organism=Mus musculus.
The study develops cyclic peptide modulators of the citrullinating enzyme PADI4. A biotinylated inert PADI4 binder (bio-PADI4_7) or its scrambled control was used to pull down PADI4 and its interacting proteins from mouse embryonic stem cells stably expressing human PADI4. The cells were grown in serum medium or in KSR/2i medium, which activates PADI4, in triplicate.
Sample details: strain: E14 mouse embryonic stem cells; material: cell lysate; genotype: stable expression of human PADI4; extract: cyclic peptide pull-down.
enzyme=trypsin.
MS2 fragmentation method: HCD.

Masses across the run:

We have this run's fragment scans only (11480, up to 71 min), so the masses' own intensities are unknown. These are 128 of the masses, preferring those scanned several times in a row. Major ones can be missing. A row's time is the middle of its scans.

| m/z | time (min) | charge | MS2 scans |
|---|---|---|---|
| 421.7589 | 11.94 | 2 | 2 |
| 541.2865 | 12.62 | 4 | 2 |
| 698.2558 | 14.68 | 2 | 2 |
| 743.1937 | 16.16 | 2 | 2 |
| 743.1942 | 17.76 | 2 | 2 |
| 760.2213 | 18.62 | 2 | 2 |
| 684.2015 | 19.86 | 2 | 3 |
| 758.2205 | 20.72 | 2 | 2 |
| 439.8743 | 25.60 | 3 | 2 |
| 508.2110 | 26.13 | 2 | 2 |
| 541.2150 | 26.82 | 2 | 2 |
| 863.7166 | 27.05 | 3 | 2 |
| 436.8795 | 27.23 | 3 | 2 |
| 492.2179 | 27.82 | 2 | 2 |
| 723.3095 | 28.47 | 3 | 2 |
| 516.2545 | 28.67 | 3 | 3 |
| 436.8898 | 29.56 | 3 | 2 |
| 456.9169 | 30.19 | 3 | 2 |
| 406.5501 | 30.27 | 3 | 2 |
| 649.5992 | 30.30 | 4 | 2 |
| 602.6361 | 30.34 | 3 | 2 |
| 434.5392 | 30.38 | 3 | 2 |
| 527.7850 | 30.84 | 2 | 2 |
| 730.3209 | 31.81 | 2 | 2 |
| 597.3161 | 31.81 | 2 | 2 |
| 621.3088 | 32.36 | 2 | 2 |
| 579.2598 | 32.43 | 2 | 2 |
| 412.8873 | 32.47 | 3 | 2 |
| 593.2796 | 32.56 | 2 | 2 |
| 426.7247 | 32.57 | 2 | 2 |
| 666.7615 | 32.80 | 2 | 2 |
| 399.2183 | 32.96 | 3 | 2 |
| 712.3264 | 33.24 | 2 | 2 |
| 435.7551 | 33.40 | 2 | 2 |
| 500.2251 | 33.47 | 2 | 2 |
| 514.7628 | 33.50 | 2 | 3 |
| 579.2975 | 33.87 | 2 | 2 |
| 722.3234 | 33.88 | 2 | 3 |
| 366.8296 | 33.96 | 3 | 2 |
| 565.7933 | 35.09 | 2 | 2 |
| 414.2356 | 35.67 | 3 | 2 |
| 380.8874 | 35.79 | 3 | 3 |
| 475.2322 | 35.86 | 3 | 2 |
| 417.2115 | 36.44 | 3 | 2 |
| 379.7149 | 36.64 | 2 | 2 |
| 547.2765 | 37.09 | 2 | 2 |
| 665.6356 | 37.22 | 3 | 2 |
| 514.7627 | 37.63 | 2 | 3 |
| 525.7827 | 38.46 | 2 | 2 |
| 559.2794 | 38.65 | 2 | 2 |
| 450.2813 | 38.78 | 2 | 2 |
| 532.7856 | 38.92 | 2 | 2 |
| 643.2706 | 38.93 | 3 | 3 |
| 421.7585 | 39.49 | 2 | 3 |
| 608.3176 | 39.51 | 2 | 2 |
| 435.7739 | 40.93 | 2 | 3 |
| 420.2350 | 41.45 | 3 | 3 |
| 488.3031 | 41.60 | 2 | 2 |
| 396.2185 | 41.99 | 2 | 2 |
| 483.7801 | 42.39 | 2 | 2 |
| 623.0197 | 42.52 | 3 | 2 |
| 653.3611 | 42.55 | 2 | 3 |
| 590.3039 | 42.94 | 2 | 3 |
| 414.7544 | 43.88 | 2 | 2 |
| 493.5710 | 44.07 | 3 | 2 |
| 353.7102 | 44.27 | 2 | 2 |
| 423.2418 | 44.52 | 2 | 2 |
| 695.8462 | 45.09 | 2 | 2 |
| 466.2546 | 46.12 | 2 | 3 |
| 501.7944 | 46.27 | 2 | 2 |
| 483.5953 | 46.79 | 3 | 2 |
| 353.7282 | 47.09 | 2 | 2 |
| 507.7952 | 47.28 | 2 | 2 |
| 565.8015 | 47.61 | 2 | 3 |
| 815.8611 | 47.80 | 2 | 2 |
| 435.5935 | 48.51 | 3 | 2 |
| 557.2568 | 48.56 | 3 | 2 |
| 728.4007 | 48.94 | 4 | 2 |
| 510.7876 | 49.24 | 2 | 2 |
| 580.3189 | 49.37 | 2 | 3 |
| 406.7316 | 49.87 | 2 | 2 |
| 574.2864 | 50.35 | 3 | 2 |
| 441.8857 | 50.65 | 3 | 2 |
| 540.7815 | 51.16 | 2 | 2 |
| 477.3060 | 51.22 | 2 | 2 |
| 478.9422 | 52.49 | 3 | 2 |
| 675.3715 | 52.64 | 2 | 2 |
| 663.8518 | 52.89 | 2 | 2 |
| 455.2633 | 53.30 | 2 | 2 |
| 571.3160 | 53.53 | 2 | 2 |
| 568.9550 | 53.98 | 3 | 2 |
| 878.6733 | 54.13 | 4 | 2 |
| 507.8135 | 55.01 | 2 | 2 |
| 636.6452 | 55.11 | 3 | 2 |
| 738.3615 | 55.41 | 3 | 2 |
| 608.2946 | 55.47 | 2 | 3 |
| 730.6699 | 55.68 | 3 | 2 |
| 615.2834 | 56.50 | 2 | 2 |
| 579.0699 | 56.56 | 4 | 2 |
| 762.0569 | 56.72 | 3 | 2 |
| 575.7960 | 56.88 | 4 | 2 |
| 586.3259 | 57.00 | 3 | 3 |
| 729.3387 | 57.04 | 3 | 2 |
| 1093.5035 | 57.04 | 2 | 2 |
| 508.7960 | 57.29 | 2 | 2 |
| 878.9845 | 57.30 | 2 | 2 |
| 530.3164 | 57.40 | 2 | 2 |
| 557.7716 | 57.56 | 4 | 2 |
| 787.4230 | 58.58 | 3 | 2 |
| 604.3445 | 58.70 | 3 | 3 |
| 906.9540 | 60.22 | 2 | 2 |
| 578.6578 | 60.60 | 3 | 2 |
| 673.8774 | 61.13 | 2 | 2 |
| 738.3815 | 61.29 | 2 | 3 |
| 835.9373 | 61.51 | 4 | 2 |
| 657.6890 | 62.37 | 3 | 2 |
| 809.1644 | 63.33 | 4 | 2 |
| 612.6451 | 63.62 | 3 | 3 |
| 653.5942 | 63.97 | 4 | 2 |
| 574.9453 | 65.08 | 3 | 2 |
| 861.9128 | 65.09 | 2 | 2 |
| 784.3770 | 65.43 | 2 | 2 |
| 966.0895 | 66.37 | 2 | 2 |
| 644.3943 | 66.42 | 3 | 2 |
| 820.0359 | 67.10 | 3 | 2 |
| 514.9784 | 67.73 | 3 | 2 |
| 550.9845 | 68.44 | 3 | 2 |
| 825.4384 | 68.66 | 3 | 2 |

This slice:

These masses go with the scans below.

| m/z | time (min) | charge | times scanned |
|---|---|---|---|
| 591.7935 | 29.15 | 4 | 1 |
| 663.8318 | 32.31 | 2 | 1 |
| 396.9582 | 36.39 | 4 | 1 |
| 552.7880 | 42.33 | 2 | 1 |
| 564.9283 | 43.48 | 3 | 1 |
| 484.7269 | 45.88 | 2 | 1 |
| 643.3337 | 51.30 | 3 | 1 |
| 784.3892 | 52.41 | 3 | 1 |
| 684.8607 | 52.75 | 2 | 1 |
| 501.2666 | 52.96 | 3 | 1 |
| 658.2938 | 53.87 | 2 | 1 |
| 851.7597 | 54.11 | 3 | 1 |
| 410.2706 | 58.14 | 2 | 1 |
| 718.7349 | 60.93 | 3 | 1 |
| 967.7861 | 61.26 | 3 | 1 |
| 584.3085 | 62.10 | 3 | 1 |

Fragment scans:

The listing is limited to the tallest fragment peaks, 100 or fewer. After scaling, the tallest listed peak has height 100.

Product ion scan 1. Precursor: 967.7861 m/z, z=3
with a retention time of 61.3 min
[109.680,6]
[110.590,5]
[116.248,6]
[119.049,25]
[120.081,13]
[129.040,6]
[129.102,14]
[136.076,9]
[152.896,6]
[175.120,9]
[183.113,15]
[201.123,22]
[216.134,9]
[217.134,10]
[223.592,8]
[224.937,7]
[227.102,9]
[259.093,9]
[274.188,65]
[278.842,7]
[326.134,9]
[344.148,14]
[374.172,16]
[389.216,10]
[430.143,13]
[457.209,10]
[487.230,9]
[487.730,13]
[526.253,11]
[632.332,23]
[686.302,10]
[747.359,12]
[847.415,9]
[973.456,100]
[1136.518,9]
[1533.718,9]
Assignments: {"imm. F": 120.081, "imm. Y": 136.076, "y1+": 175.120, "a2+": 201.123, "internal SK": 216.134, "internal PE": 227.102, "y2+": 274.188, "b3-H2O+": 326.134, "b3+": 344.148, "internal PFE": 374.172, "y3+": 389.216, "y9++": 487.230, "b5-H2O+": 526.253, "y6+": 632.332, "y7+": 747.359, "y9+": 973.456, "y10+": 1136.518, "b14-NH3+": 1533.718}
ID: EVDISKPGFGFPFETNYPEDSGVDVR
Confidence: high

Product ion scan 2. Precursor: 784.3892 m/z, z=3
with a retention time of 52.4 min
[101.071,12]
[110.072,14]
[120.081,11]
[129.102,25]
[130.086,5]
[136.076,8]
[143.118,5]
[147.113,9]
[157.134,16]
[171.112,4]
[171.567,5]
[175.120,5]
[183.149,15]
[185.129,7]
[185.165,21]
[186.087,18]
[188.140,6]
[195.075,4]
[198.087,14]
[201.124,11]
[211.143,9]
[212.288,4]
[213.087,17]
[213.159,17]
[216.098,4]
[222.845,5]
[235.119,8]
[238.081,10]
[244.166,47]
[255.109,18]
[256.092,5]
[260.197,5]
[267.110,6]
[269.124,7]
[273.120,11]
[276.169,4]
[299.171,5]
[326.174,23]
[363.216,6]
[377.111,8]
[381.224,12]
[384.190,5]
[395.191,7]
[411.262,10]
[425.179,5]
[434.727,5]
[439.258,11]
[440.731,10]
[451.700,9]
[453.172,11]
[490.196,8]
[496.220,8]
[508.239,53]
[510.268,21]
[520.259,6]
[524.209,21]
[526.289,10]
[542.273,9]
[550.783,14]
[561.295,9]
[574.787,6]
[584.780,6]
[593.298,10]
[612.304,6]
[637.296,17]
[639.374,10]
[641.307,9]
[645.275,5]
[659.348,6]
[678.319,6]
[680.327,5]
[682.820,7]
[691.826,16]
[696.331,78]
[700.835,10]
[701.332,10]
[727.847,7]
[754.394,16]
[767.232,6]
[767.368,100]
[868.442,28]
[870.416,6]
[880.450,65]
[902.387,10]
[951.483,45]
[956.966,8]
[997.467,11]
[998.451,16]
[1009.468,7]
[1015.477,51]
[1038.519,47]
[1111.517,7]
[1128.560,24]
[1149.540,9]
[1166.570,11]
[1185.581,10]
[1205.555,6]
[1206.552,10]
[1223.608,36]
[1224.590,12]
Assignments: {"imm. Q": 101.071, "imm. H": 110.072, "y1-H2O+": 129.102, "y1-NH3+": 130.086, "internal IG-CO": 143.118, "y1+": 147.113, "internal AI-CO": 157.134, "internal IG": 171.112, "a2+": 183.149, "internal AI": 185.129, "internal GQ": 186.087, "internal QS-H2O": 198.087, "internal LS": 201.124, "b2+": 211.143, "internal PD": 213.087, "internal QS": 216.098, "internal HP": 235.119, "y2+": 244.166, "internal GQS-H2O": 255.109, "internal EH": 267.110, "internal GQS": 273.120, "internal IGQ": 299.171, "b3+": 326.174, "y3-H2O+": 363.216, "internal DNM[Oxidation]": 377.111, "y3+": 381.224, "y7++": 384.190, "a4+": 411.262, "b4+": 439.258, "y8++": 440.731, "internal GEEH": 453.172, "internal LDNM[Oxidation]": 490.196, "y4+": 510.268, "b5+": 526.289, "y11-H2O++": 574.787, "y12++": 612.304, "b6+": 639.374, "y6-H2O+": 678.319, "y6+": 696.331, "b7+": 754.394, "y7+": 767.368, "b8+": 868.442, "y8+": 880.450, "y9+": 951.483, "y18++": 956.966, "b9-H2O+": 997.467, "b9-NH3+": 998.451, "b9+": 1015.477, "y10+": 1038.519, "b10-NH3+": 1111.517, "b10+": 1128.560, "y11-NH3+": 1149.540, "y11+": 1166.570, "b11+": 1185.581, "y12-NH3+": 1206.552, "y12+": 1223.608}
ID: LPDLSLDNM[Oxidation]IGQSAIAGEEHPK
Confidence: high
Could also be: PLDLSLDNM[Oxidation]IGQSAIAGEEHPK, very low
Two adjacent residues could be the other way round.

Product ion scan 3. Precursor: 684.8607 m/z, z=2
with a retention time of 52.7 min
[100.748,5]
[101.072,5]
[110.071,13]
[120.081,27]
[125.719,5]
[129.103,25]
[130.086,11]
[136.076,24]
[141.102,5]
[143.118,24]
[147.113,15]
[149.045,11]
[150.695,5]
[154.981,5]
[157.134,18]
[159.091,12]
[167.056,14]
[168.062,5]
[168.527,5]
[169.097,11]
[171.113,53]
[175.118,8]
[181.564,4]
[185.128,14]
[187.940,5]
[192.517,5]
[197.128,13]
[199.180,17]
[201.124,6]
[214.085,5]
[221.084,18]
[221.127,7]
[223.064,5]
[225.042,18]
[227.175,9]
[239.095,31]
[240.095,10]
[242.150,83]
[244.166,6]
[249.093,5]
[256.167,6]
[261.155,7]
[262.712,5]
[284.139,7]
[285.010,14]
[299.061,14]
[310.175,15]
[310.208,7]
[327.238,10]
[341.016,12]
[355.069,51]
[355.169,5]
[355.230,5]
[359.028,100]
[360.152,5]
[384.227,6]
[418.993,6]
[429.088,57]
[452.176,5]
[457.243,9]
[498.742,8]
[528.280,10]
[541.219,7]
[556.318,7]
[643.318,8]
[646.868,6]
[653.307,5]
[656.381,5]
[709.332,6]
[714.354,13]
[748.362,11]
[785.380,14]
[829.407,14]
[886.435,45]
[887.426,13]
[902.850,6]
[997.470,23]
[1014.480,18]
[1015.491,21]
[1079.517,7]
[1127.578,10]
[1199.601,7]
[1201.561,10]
Assignments: {"imm. Q": 101.072, "imm. F": 120.081, "y1-H2O+": 129.103, "y1-NH3+": 130.086, "imm. Y": 136.076, "a2+": 143.118, "y1+": 147.113, "b2+": 171.113, "b3+": 242.150, "internal AAL": 256.167, "y2+": 310.175, "a4+": 327.238, "b4+": 355.230, "y3+": 457.243, "y9-H2O++": 498.742, "y4+": 528.280, "y5+": 643.318, "y6+": 714.354, "y7+": 785.380, "y8+": 886.435, "y9-NH3+": 997.470, "y9+": 1014.480, "y9+ isotope": 1015.491, "y10+": 1127.578}
ID: VAALQTAADAFYK
Confidence: very high

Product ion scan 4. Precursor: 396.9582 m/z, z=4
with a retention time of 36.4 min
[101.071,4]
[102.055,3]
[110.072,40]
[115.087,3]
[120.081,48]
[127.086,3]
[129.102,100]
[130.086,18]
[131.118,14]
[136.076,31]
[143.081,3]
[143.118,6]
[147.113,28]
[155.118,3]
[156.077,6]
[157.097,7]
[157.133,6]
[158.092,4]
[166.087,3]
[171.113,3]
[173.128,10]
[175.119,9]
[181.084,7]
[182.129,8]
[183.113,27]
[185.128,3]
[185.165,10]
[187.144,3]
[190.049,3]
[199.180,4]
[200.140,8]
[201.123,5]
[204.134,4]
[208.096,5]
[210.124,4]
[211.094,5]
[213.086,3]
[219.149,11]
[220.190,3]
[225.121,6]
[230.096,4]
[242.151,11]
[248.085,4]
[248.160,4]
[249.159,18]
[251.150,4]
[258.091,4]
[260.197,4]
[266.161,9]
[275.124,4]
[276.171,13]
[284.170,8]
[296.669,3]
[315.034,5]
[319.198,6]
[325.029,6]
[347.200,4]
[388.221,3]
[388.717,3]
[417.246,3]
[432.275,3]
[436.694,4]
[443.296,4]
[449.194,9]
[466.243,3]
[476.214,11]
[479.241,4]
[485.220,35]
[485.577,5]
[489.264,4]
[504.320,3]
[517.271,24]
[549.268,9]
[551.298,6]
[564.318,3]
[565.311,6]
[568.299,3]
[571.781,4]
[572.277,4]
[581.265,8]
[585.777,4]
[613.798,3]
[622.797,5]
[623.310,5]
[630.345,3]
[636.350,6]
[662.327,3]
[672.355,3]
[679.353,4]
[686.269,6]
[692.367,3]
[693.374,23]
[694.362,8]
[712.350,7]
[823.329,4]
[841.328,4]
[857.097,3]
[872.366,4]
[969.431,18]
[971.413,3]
Assignments: {"imm. Q": 101.071, "imm. H": 110.072, "imm. F": 120.081, "y1-H2O+": 129.102, "y1-NH3+": 130.086, "y1+": 147.113, "b2-NH3+": 225.121, "b2+": 242.151, "y2-H2O+": 266.161, "y2+": 284.170, "y7++": 436.694, "y8-H2O++": 476.214, "y8++": 485.220, "y9++": 549.268, "y4+": 568.299, "y10-H2O++": 613.798, "y10++": 622.797, "internal PC[Carbamidomethyl]GSFH": 686.269, "y6+": 712.350, "y8+": 969.431}
ID: IQVFKPC[Carbamidomethyl]GSFHHK
Confidence: very high

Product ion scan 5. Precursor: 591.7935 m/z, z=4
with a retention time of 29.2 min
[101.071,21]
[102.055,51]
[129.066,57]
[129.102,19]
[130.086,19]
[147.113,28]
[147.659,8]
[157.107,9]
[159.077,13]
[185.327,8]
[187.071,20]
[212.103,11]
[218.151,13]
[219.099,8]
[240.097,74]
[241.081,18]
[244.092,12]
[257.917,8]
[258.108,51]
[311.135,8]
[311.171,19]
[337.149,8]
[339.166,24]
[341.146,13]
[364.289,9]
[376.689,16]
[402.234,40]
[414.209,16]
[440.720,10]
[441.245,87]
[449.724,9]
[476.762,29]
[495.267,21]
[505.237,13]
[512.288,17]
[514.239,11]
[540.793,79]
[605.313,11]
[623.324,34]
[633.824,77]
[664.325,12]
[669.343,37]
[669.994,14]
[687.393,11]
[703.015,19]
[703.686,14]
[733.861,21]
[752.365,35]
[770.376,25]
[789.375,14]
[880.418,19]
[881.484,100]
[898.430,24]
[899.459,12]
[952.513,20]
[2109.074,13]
Assignments: {"imm. Q": 101.071, "a1+": 102.055, "internal AG": 129.066, "y1-H2O+": 129.102, "y1-NH3+": 130.086, "y1+": 147.113, "internal SA": 159.077, "internal GE": 187.071, "y2+": 218.151, "b2-H2O+": 240.097, "b2-NH3+": 241.081, "internal GEG": 244.092, "b2+": 258.108, "b3-H2O+": 339.166, "b6-H2O++": 376.689, "y4+": 402.234, "internal RQE": 414.209, "b7-H2O++": 440.720, "y8++": 441.245, "b7++": 449.724, "y9++": 476.762, "b4-H2O+": 495.267, "b8-H2O++": 505.237, "y10++": 512.288, "b8++": 514.239, "y11++": 540.793, "y12++": 605.313, "b5-H2O+": 623.324, "y13++": 633.824, "y14++": 669.343, "y19+++": 669.994, "y20+++": 703.015, "y15++": 733.861, "b6-H2O+": 752.365, "b6+": 770.376, "y16-NH3++": 789.375, "b7-H2O+": 880.418, "y8+": 881.484, "b7+": 898.430, "y9+": 952.513}
ID: EQVRQEQEAGEGAAPPREPSAK
Confidence: very high

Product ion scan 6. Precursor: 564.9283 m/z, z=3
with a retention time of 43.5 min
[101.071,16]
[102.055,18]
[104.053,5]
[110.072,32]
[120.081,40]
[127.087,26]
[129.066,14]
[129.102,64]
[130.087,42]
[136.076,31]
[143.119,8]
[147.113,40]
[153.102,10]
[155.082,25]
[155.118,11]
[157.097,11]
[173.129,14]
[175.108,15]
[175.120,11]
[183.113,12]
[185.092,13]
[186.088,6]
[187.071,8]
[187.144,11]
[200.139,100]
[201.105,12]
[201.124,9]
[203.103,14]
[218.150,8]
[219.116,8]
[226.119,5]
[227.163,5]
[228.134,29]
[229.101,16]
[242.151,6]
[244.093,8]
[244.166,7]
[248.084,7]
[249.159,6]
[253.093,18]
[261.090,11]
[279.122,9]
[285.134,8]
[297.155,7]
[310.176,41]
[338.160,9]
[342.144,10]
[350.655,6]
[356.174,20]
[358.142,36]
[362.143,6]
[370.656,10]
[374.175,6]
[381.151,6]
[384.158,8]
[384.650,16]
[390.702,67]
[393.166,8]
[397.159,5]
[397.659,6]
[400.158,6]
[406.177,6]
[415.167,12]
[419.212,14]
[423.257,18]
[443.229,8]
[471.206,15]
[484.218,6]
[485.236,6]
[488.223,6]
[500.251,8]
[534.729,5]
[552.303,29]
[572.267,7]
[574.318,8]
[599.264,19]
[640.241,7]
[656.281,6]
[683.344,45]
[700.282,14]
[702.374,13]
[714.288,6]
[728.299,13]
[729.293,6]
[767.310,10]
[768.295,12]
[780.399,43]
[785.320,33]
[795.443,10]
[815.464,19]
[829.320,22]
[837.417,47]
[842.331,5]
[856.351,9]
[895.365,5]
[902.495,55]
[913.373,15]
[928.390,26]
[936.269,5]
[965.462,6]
Assignments: {"imm. Q": 101.071, "imm. E": 102.055, "imm. M": 104.053, "imm. H": 110.072, "imm. F": 120.081, "internal GP-CO": 127.087, "internal GA": 129.066, "y1-H2O+": 129.102, "y1-NH3+": 130.087, "imm. Y": 136.076, "y1+": 147.113, "internal GP": 155.082, "internal GAG": 186.088, "internal EG": 187.071, "b2-H2O+": 201.105, "b2+": 219.116, "internal AGP": 226.119, "internal PM": 229.101, "internal DQ": 244.093, "internal HD": 253.093, "internal ME": 261.090, "internal FH": 285.134, "y2+": 310.176, "b3-H2O+": 338.160, "b3+": 356.174, "internal PME": 358.142, "internal MEI": 374.175, "internal HDQ": 381.151, "b7-H2O++": 384.158, "b7-NH3++": 384.650, "y6++": 390.702, "b7++": 393.166, "internal GPME": 415.167, "y7++": 419.212, "y3+": 423.257, "b4+": 471.206, "y4+": 552.303, "b5+": 599.264, "y5+": 683.344, "b6+": 728.299, "b7-H2O+": 767.310, "b7-NH3+": 768.295, "y6+": 780.399, "b7+": 785.320, "y7+": 837.417, "b8+": 856.351, "b9-H2O+": 895.365, "b9+": 913.373, "y9+": 965.462}
ID: AFHDQEGAGPMEIYK
Confidence: very high

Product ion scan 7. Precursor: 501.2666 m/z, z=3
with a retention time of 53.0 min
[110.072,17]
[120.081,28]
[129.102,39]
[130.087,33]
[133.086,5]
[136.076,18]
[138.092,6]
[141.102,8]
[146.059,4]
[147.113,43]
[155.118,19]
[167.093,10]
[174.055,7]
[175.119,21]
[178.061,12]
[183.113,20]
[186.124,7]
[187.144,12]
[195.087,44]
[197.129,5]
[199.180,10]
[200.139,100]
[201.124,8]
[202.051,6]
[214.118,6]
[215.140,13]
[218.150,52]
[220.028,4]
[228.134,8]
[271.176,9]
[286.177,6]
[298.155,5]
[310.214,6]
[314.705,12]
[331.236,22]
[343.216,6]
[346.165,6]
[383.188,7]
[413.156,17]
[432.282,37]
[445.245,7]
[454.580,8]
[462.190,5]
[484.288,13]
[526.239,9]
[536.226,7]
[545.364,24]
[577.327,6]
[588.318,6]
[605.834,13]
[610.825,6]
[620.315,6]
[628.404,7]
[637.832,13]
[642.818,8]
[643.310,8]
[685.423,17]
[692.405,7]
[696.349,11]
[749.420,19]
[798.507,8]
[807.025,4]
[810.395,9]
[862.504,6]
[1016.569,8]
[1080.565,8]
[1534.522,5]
Assignments: {"imm. H": 110.072, "y1-H2O+": 129.102, "y1-NH3+": 130.087, "y1+": 147.113, "internal GH-CO": 167.093, "internal IT-CO": 187.144, "internal GH": 195.087, "internal IT-H2O": 197.129, "a2+": 200.139, "y2-NH3+": 201.124, "internal IT": 215.140, "y2+": 218.150, "b2+": 228.134, "internal TLA": 286.177, "y3+": 331.236, "internal GHW[Dioxidation]": 413.156, "y4+": 432.282, "internal LGHW[Dioxidation]": 526.239, "y5+": 545.364, "y11-CH4SO++": 605.834, "y6-CH4SO+": 628.404, "y11++": 637.832, "b11++": 642.818, "y7-CH4SO+": 685.423, "y6+": 692.405, "y7+": 749.420, "y8-CH4SO+": 798.507, "b7+": 810.395, "y8+": 862.504, "y9+": 1080.565}
ID: NLGHW[Dioxidation]LGM[Oxidation]ITLAK
Confidence: high

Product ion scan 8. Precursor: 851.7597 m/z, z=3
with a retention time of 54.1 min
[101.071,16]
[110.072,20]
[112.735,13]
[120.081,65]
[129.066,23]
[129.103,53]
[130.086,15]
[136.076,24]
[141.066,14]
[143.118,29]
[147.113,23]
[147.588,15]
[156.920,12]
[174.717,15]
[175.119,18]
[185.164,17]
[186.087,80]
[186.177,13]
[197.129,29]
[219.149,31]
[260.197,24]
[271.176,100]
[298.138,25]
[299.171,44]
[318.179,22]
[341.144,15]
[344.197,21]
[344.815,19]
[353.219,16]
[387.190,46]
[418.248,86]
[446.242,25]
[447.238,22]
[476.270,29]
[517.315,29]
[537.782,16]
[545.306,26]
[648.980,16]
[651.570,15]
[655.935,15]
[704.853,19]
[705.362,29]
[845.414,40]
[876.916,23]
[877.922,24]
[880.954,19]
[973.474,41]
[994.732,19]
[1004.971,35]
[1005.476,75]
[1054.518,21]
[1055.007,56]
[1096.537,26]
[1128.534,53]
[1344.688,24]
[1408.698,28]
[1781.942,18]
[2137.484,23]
Assignments: {"a2+": 101.071, "imm. F": 120.081, "b2+": 129.066, "y1-H2O+": 129.103, "y1-NH3+": 130.086, "y1+": 147.113, "b3+": 186.087, "y2+": 260.197, "a4+": 271.176, "b4+": 299.171, "internal GLF": 318.179, "a5+": 418.248, "b5+": 446.242, "y4+": 476.270, "a6+": 517.315, "b6+": 545.306, "y12++": 704.853, "y16++": 876.916, "y19++": 1004.971, "y19++ isotope": 1005.476, "y20++": 1054.518, "b13-NH3+": 1128.534, "y12+": 1408.698}
ID: GAGLFVGQAGTADPDKFQGM[Oxidation]ISELK
Confidence: high

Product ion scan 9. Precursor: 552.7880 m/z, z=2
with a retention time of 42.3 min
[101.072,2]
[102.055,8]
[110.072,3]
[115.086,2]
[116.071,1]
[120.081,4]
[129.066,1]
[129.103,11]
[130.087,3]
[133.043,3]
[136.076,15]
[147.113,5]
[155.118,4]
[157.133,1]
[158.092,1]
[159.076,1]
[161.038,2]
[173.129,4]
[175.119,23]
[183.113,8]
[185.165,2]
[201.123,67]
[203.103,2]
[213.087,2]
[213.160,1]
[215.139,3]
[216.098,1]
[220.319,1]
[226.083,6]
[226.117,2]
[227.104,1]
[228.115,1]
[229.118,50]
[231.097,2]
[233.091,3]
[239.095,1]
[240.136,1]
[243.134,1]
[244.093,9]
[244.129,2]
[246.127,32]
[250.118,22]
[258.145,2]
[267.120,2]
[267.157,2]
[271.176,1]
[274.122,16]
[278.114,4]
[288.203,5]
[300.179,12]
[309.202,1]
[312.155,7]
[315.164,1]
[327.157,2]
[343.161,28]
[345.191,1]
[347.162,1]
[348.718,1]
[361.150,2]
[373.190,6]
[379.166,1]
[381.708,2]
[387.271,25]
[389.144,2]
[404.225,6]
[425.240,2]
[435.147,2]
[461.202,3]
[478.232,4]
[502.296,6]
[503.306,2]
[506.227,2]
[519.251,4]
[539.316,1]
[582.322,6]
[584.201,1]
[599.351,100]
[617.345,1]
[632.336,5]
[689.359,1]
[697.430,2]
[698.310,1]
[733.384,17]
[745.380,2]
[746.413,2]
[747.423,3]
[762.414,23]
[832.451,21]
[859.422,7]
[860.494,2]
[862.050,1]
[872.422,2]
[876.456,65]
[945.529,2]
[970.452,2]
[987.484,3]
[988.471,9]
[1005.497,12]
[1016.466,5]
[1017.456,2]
Assignments: {"imm. E": 102.055, "imm. Y": 136.076, "y1-NH3+": 158.092, "y1+": 175.119, "internal VI-CO": 185.165, "a2+": 201.123, "internal PD": 213.087, "internal VI": 213.160, "internal EN-CO": 216.098, "internal EN-H2O": 226.083, "b2+": 229.118, "internal EN": 244.093, "internal NY-CO": 250.118, "y2-NH3+": 271.176, "internal NY": 278.114, "y2+": 288.203, "y5++": 300.179, "internal PDV": 312.155, "a3+": 315.164, "b3+": 343.161, "y6++": 381.708, "y3+": 387.271, "internal PDVI": 425.240, "a4+": 478.232, "y4+": 502.296, "b4+": 506.227, "y5-NH3+": 582.322, "y5+": 599.351, "y6+": 762.414, "y7-NH3+": 859.422, "y7+": 876.456, "y8-H2O+": 987.484, "y8-NH3+": 988.471, "y8+": 1005.497}
ID: VENYPDVIR
Confidence: very high

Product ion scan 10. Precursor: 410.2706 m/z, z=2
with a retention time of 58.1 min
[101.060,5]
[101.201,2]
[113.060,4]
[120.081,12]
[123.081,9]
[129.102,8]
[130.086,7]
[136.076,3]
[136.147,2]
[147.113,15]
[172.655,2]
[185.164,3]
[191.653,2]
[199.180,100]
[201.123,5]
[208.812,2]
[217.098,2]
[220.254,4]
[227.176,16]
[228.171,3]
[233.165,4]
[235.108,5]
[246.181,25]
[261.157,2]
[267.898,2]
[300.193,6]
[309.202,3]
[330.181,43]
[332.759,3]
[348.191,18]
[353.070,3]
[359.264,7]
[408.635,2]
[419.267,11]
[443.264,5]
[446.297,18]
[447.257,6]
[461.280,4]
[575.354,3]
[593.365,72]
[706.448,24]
Assignments: {"imm. F": 120.081, "y1-H2O+": 129.102, "y1-NH3+": 130.086, "y1+": 147.113, "a2+": 199.180, "internal SL": 201.123, "internal FS-H2O": 217.098, "b2+": 227.176, "y2-H2O+": 228.171, "internal LF-CO": 233.165, "internal FS": 235.108, "y2+": 246.181, "internal LF": 261.157, "internal SLV": 300.193, "internal LFS-H2O": 330.181, "internal LFS": 348.191, "y3+": 359.264, "b4-H2O+": 443.264, "y4+": 446.297, "internal FSLV": 447.257, "b4+": 461.280, "y5-H2O+": 575.354, "y5+": 593.365, "y6+": 706.448}
ID: LLFSLVK
Confidence: very high

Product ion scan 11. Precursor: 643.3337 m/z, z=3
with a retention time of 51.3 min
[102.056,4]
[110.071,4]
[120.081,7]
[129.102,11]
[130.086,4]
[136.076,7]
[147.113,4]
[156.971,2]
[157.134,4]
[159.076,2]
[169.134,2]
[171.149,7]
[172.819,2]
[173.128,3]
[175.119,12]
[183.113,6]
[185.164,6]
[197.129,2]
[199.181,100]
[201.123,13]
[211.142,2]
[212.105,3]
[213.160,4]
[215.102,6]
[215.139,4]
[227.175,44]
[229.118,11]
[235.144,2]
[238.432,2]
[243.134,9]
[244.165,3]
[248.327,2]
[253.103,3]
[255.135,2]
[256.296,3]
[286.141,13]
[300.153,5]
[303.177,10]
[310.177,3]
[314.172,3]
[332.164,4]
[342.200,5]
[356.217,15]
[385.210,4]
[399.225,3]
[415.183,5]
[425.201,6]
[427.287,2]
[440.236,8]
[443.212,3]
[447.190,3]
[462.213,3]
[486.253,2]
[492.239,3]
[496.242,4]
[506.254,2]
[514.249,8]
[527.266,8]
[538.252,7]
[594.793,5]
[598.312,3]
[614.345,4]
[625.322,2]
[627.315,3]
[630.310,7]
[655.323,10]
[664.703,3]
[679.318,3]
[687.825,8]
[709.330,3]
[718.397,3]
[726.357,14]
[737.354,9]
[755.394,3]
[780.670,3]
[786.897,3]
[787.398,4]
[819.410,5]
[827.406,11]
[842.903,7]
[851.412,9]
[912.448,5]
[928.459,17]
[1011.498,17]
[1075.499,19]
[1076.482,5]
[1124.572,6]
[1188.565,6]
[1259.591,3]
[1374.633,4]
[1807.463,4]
Assignments: {"imm. E": 102.056, "imm. H": 110.071, "y1+": 175.119, "a2+": 199.181, "internal EV-CO": 201.123, "y3-NH3++": 212.105, "internal VD": 215.102, "internal IE-CO": 215.139, "b2+": 227.175, "internal EV": 229.118, "internal IE": 243.134, "y4-H2O++": 255.135, "internal VDA": 286.141, "internal DAI": 300.153, "y2+": 303.177, "internal VVD": 314.172, "internal AIM[Oxidation]": 332.164, "internal IEV": 342.200, "b3+": 356.217, "internal VVDA": 385.210, "internal VDAI": 399.225, "y3+": 440.236, "internal EVVD": 443.212, "internal DAIM[Oxidation]": 447.190, "y9-CH4SO++": 506.254, "y4+": 527.266, "y9++": 538.252, "y10++": 594.793, "y11-CH4SO++": 598.312, "y11++": 630.310, "y5+": 655.323, "y12-NH3++": 679.318, "y12++": 687.825, "y6-NH3+": 709.330, "y6+": 726.357, "y13++": 737.354, "y14++": 786.897, "y14++ isotope": 787.398, "y15-CH4SO++": 819.410, "y7+": 827.406, "y15-NH3++": 842.903, "y15++": 851.412, "y8+": 928.459, "y9-CH4SO+": 1011.498, "y9+": 1075.499, "y10-CH4SO+": 1124.572, "y10+": 1188.565, "y11+": 1259.591, "y12+": 1374.633}
ID: IIEVVDAIM[Oxidation]TTAQSHQR
Confidence: very high

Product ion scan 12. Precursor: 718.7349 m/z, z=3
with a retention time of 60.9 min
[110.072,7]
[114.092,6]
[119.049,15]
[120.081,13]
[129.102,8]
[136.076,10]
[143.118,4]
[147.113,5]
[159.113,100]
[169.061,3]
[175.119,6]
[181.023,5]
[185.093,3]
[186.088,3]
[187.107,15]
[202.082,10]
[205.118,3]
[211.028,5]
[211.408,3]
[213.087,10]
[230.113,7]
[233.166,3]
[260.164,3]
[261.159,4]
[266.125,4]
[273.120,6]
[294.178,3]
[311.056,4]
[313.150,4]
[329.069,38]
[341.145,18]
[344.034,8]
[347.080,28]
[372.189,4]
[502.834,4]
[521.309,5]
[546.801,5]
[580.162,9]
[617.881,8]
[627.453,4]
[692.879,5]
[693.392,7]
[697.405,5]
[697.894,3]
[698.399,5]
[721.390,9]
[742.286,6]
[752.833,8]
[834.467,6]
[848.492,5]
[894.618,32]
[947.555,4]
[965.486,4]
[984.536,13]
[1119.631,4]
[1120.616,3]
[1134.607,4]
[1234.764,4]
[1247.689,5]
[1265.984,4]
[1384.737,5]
Assignments: {"imm. H": 110.072, "imm. F": 120.081, "y1-H2O+": 129.102, "y1+": 147.113, "a2+": 159.113, "b2+": 187.107, "internal QT": 230.113, "y4++": 261.159, "internal HQ": 266.125, "internal GNT": 273.120, "b4-NH3+": 341.145, "internal VGNT": 372.189, "y4+": 521.309, "y12++": 692.879, "y6+": 721.390, "y7+": 834.467, "y15++": 848.492, "y8+": 947.555, "y18++": 984.536, "y10+": 1119.631, "y11+": 1247.689, "y12+": 1384.737}
ID: SVGNTVVLHQTALIEAFNLK
Confidence: very high

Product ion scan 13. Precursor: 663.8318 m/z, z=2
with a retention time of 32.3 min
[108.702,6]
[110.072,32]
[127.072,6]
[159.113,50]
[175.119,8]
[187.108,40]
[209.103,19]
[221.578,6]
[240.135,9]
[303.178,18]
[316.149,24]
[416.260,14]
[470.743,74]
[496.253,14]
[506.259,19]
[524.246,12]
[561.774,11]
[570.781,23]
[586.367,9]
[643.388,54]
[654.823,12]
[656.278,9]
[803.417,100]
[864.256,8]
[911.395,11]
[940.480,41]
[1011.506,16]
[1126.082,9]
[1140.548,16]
Assignments: {"imm. H": 110.072, "a2+": 159.113, "y1+": 175.119, "b2+": 187.108, "internal AH": 209.103, "y3+": 303.178, "b3+": 316.149, "y4+": 416.260, "y9++": 470.743, "a5+": 496.253, "y10++": 506.259, "b5+": 524.246, "y11-H2O++": 561.774, "y11++": 570.781, "y6+": 586.367, "y7+": 643.388, "p-H2O++": 654.823, "y8+": 803.417, "b9+": 911.395, "y9+": 940.480, "y10+": 1011.506, "y11+": 1140.548}
ID: SVEAHC[Carbamidomethyl]GAVLAGR
Confidence: very high

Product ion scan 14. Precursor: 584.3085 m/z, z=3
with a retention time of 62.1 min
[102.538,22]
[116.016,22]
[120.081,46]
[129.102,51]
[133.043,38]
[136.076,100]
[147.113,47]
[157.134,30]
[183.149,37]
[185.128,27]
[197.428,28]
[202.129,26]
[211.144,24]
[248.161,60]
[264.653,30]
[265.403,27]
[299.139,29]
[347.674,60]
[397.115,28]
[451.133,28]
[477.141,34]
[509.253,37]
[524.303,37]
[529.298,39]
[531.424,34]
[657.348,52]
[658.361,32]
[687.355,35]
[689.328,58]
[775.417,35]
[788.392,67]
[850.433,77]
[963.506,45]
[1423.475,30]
Assignments: {"y1-H2O+": 129.102, "imm. C(cam)": 133.043, "imm. Y": 136.076, "y1+": 147.113, "y2+": 248.161, "y4+": 524.303, "b5+": 529.298, "b6+": 689.328, "b7+": 788.392, "y6+": 850.433, "y7+": 963.506}
ID: KTVAEC[Carbamidomethyl]VLYYYLTK
Confidence: very high

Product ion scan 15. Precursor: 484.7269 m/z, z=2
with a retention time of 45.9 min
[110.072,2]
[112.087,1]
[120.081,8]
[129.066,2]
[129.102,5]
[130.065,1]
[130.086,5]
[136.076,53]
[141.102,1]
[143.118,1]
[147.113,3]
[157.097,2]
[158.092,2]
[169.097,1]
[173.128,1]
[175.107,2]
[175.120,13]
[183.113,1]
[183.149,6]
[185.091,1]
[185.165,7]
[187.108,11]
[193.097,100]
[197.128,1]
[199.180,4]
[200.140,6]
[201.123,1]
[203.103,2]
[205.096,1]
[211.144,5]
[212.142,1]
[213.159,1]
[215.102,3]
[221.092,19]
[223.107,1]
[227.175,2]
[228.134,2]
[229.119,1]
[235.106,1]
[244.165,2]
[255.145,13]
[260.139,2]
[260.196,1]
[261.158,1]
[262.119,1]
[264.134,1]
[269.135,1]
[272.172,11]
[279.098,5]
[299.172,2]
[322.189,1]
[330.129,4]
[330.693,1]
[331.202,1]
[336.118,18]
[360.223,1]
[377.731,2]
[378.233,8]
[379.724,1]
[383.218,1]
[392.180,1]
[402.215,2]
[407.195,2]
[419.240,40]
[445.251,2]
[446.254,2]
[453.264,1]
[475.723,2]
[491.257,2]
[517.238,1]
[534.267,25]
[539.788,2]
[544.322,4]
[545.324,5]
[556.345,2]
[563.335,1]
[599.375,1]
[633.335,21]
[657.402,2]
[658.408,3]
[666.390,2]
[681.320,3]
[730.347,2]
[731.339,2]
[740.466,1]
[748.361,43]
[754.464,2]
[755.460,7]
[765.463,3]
Assignments: {"imm. R-NH3": 112.087, "imm. F": 120.081, "imm. Y": 136.076, "y1-NH3+": 158.092, "y1+": 175.120, "internal DV-CO": 187.108, "a2+": 193.097, "internal DV": 215.102, "b2+": 221.092, "y2-NH3+": 255.145, "y2+": 272.172, "internal YD": 279.098, "internal DVD": 330.129, "b3+": 336.118, "y3-NH3+": 402.215, "y3+": 419.240, "p-H2O++": 475.723, "y4-NH3+": 517.238, "y4+": 534.267, "y5+": 633.335, "y6-H2O+": 730.347, "y6-NH3+": 731.339, "y6+": 748.361}
ID: GYDVDFPR
Confidence: very high

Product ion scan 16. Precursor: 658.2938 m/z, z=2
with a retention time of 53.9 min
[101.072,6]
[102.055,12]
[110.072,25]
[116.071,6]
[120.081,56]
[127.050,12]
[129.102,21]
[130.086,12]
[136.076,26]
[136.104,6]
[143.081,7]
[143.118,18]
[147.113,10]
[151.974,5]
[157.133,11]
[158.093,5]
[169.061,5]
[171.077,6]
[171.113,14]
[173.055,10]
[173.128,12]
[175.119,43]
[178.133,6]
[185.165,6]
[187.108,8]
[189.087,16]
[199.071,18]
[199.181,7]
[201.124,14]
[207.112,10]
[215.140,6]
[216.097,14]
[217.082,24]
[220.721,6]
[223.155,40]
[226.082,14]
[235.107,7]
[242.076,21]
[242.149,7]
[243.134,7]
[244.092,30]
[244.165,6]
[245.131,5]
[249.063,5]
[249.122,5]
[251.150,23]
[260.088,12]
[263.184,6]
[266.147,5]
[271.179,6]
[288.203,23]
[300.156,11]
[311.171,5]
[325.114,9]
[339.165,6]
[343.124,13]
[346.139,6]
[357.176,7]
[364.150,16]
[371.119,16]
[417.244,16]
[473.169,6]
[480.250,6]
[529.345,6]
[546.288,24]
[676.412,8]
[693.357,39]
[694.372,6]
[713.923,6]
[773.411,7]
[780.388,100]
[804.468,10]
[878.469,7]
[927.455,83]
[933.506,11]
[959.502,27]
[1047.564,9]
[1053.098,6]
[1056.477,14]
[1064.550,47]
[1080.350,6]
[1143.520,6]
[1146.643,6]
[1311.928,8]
Assignments: {"imm. E": 102.055, "imm. F": 120.081, "y1-NH3+": 158.093, "b2+": 173.055, "y1+": 175.119, "b3-H2O+": 242.076, "b3+": 260.088, "y2-NH3+": 271.179, "y2+": 288.203, "internal SEF-H2O": 346.139, "internal SEF": 364.150, "b4-H2O+": 371.119, "y3+": 417.244, "y4+": 546.288, "y5+": 693.357, "y6+": 780.388, "y7+": 927.455, "y9+": 1143.520}
ID: GDSEFSFEELR
Confidence: very high

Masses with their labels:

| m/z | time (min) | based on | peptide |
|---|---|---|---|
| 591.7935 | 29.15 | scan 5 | EQVRQEQEAGEGAAPPREPSAK |
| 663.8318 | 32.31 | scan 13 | SVEAHC[Carbamidomethyl]GAVLAGR |
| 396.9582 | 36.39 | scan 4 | IQVFKPC[Carbamidomethyl]GSFHHK |
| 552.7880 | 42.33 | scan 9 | VENYPDVIR |
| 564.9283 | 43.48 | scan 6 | AFHDQEGAGPMEIYK |
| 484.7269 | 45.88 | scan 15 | GYDVDFPR |
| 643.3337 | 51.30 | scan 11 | IIEVVDAIM[Oxidation]TTAQSHQR |
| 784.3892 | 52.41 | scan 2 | LPDLSLDNM[Oxidation]IGQSAIAGEEHPK |
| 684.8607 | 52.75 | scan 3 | VAALQTAADAFYK |
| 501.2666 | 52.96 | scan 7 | NLGHW[Dioxidation]LGM[Oxidation]ITLAK |
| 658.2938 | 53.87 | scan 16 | GDSEFSFEELR |
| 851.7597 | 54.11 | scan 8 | GAGLFVGQAGTADPDKFQGM[Oxidation]ISELK |
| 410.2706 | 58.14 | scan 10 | LLFSLVK |
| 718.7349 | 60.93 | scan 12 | SVGNTVVLHQTALIEAFNLK |
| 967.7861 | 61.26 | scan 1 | EVDISKPGFGFPFETNYPEDSGVDVR |
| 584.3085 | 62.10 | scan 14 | KTVAEC[Carbamidomethyl]VLYYYLTK |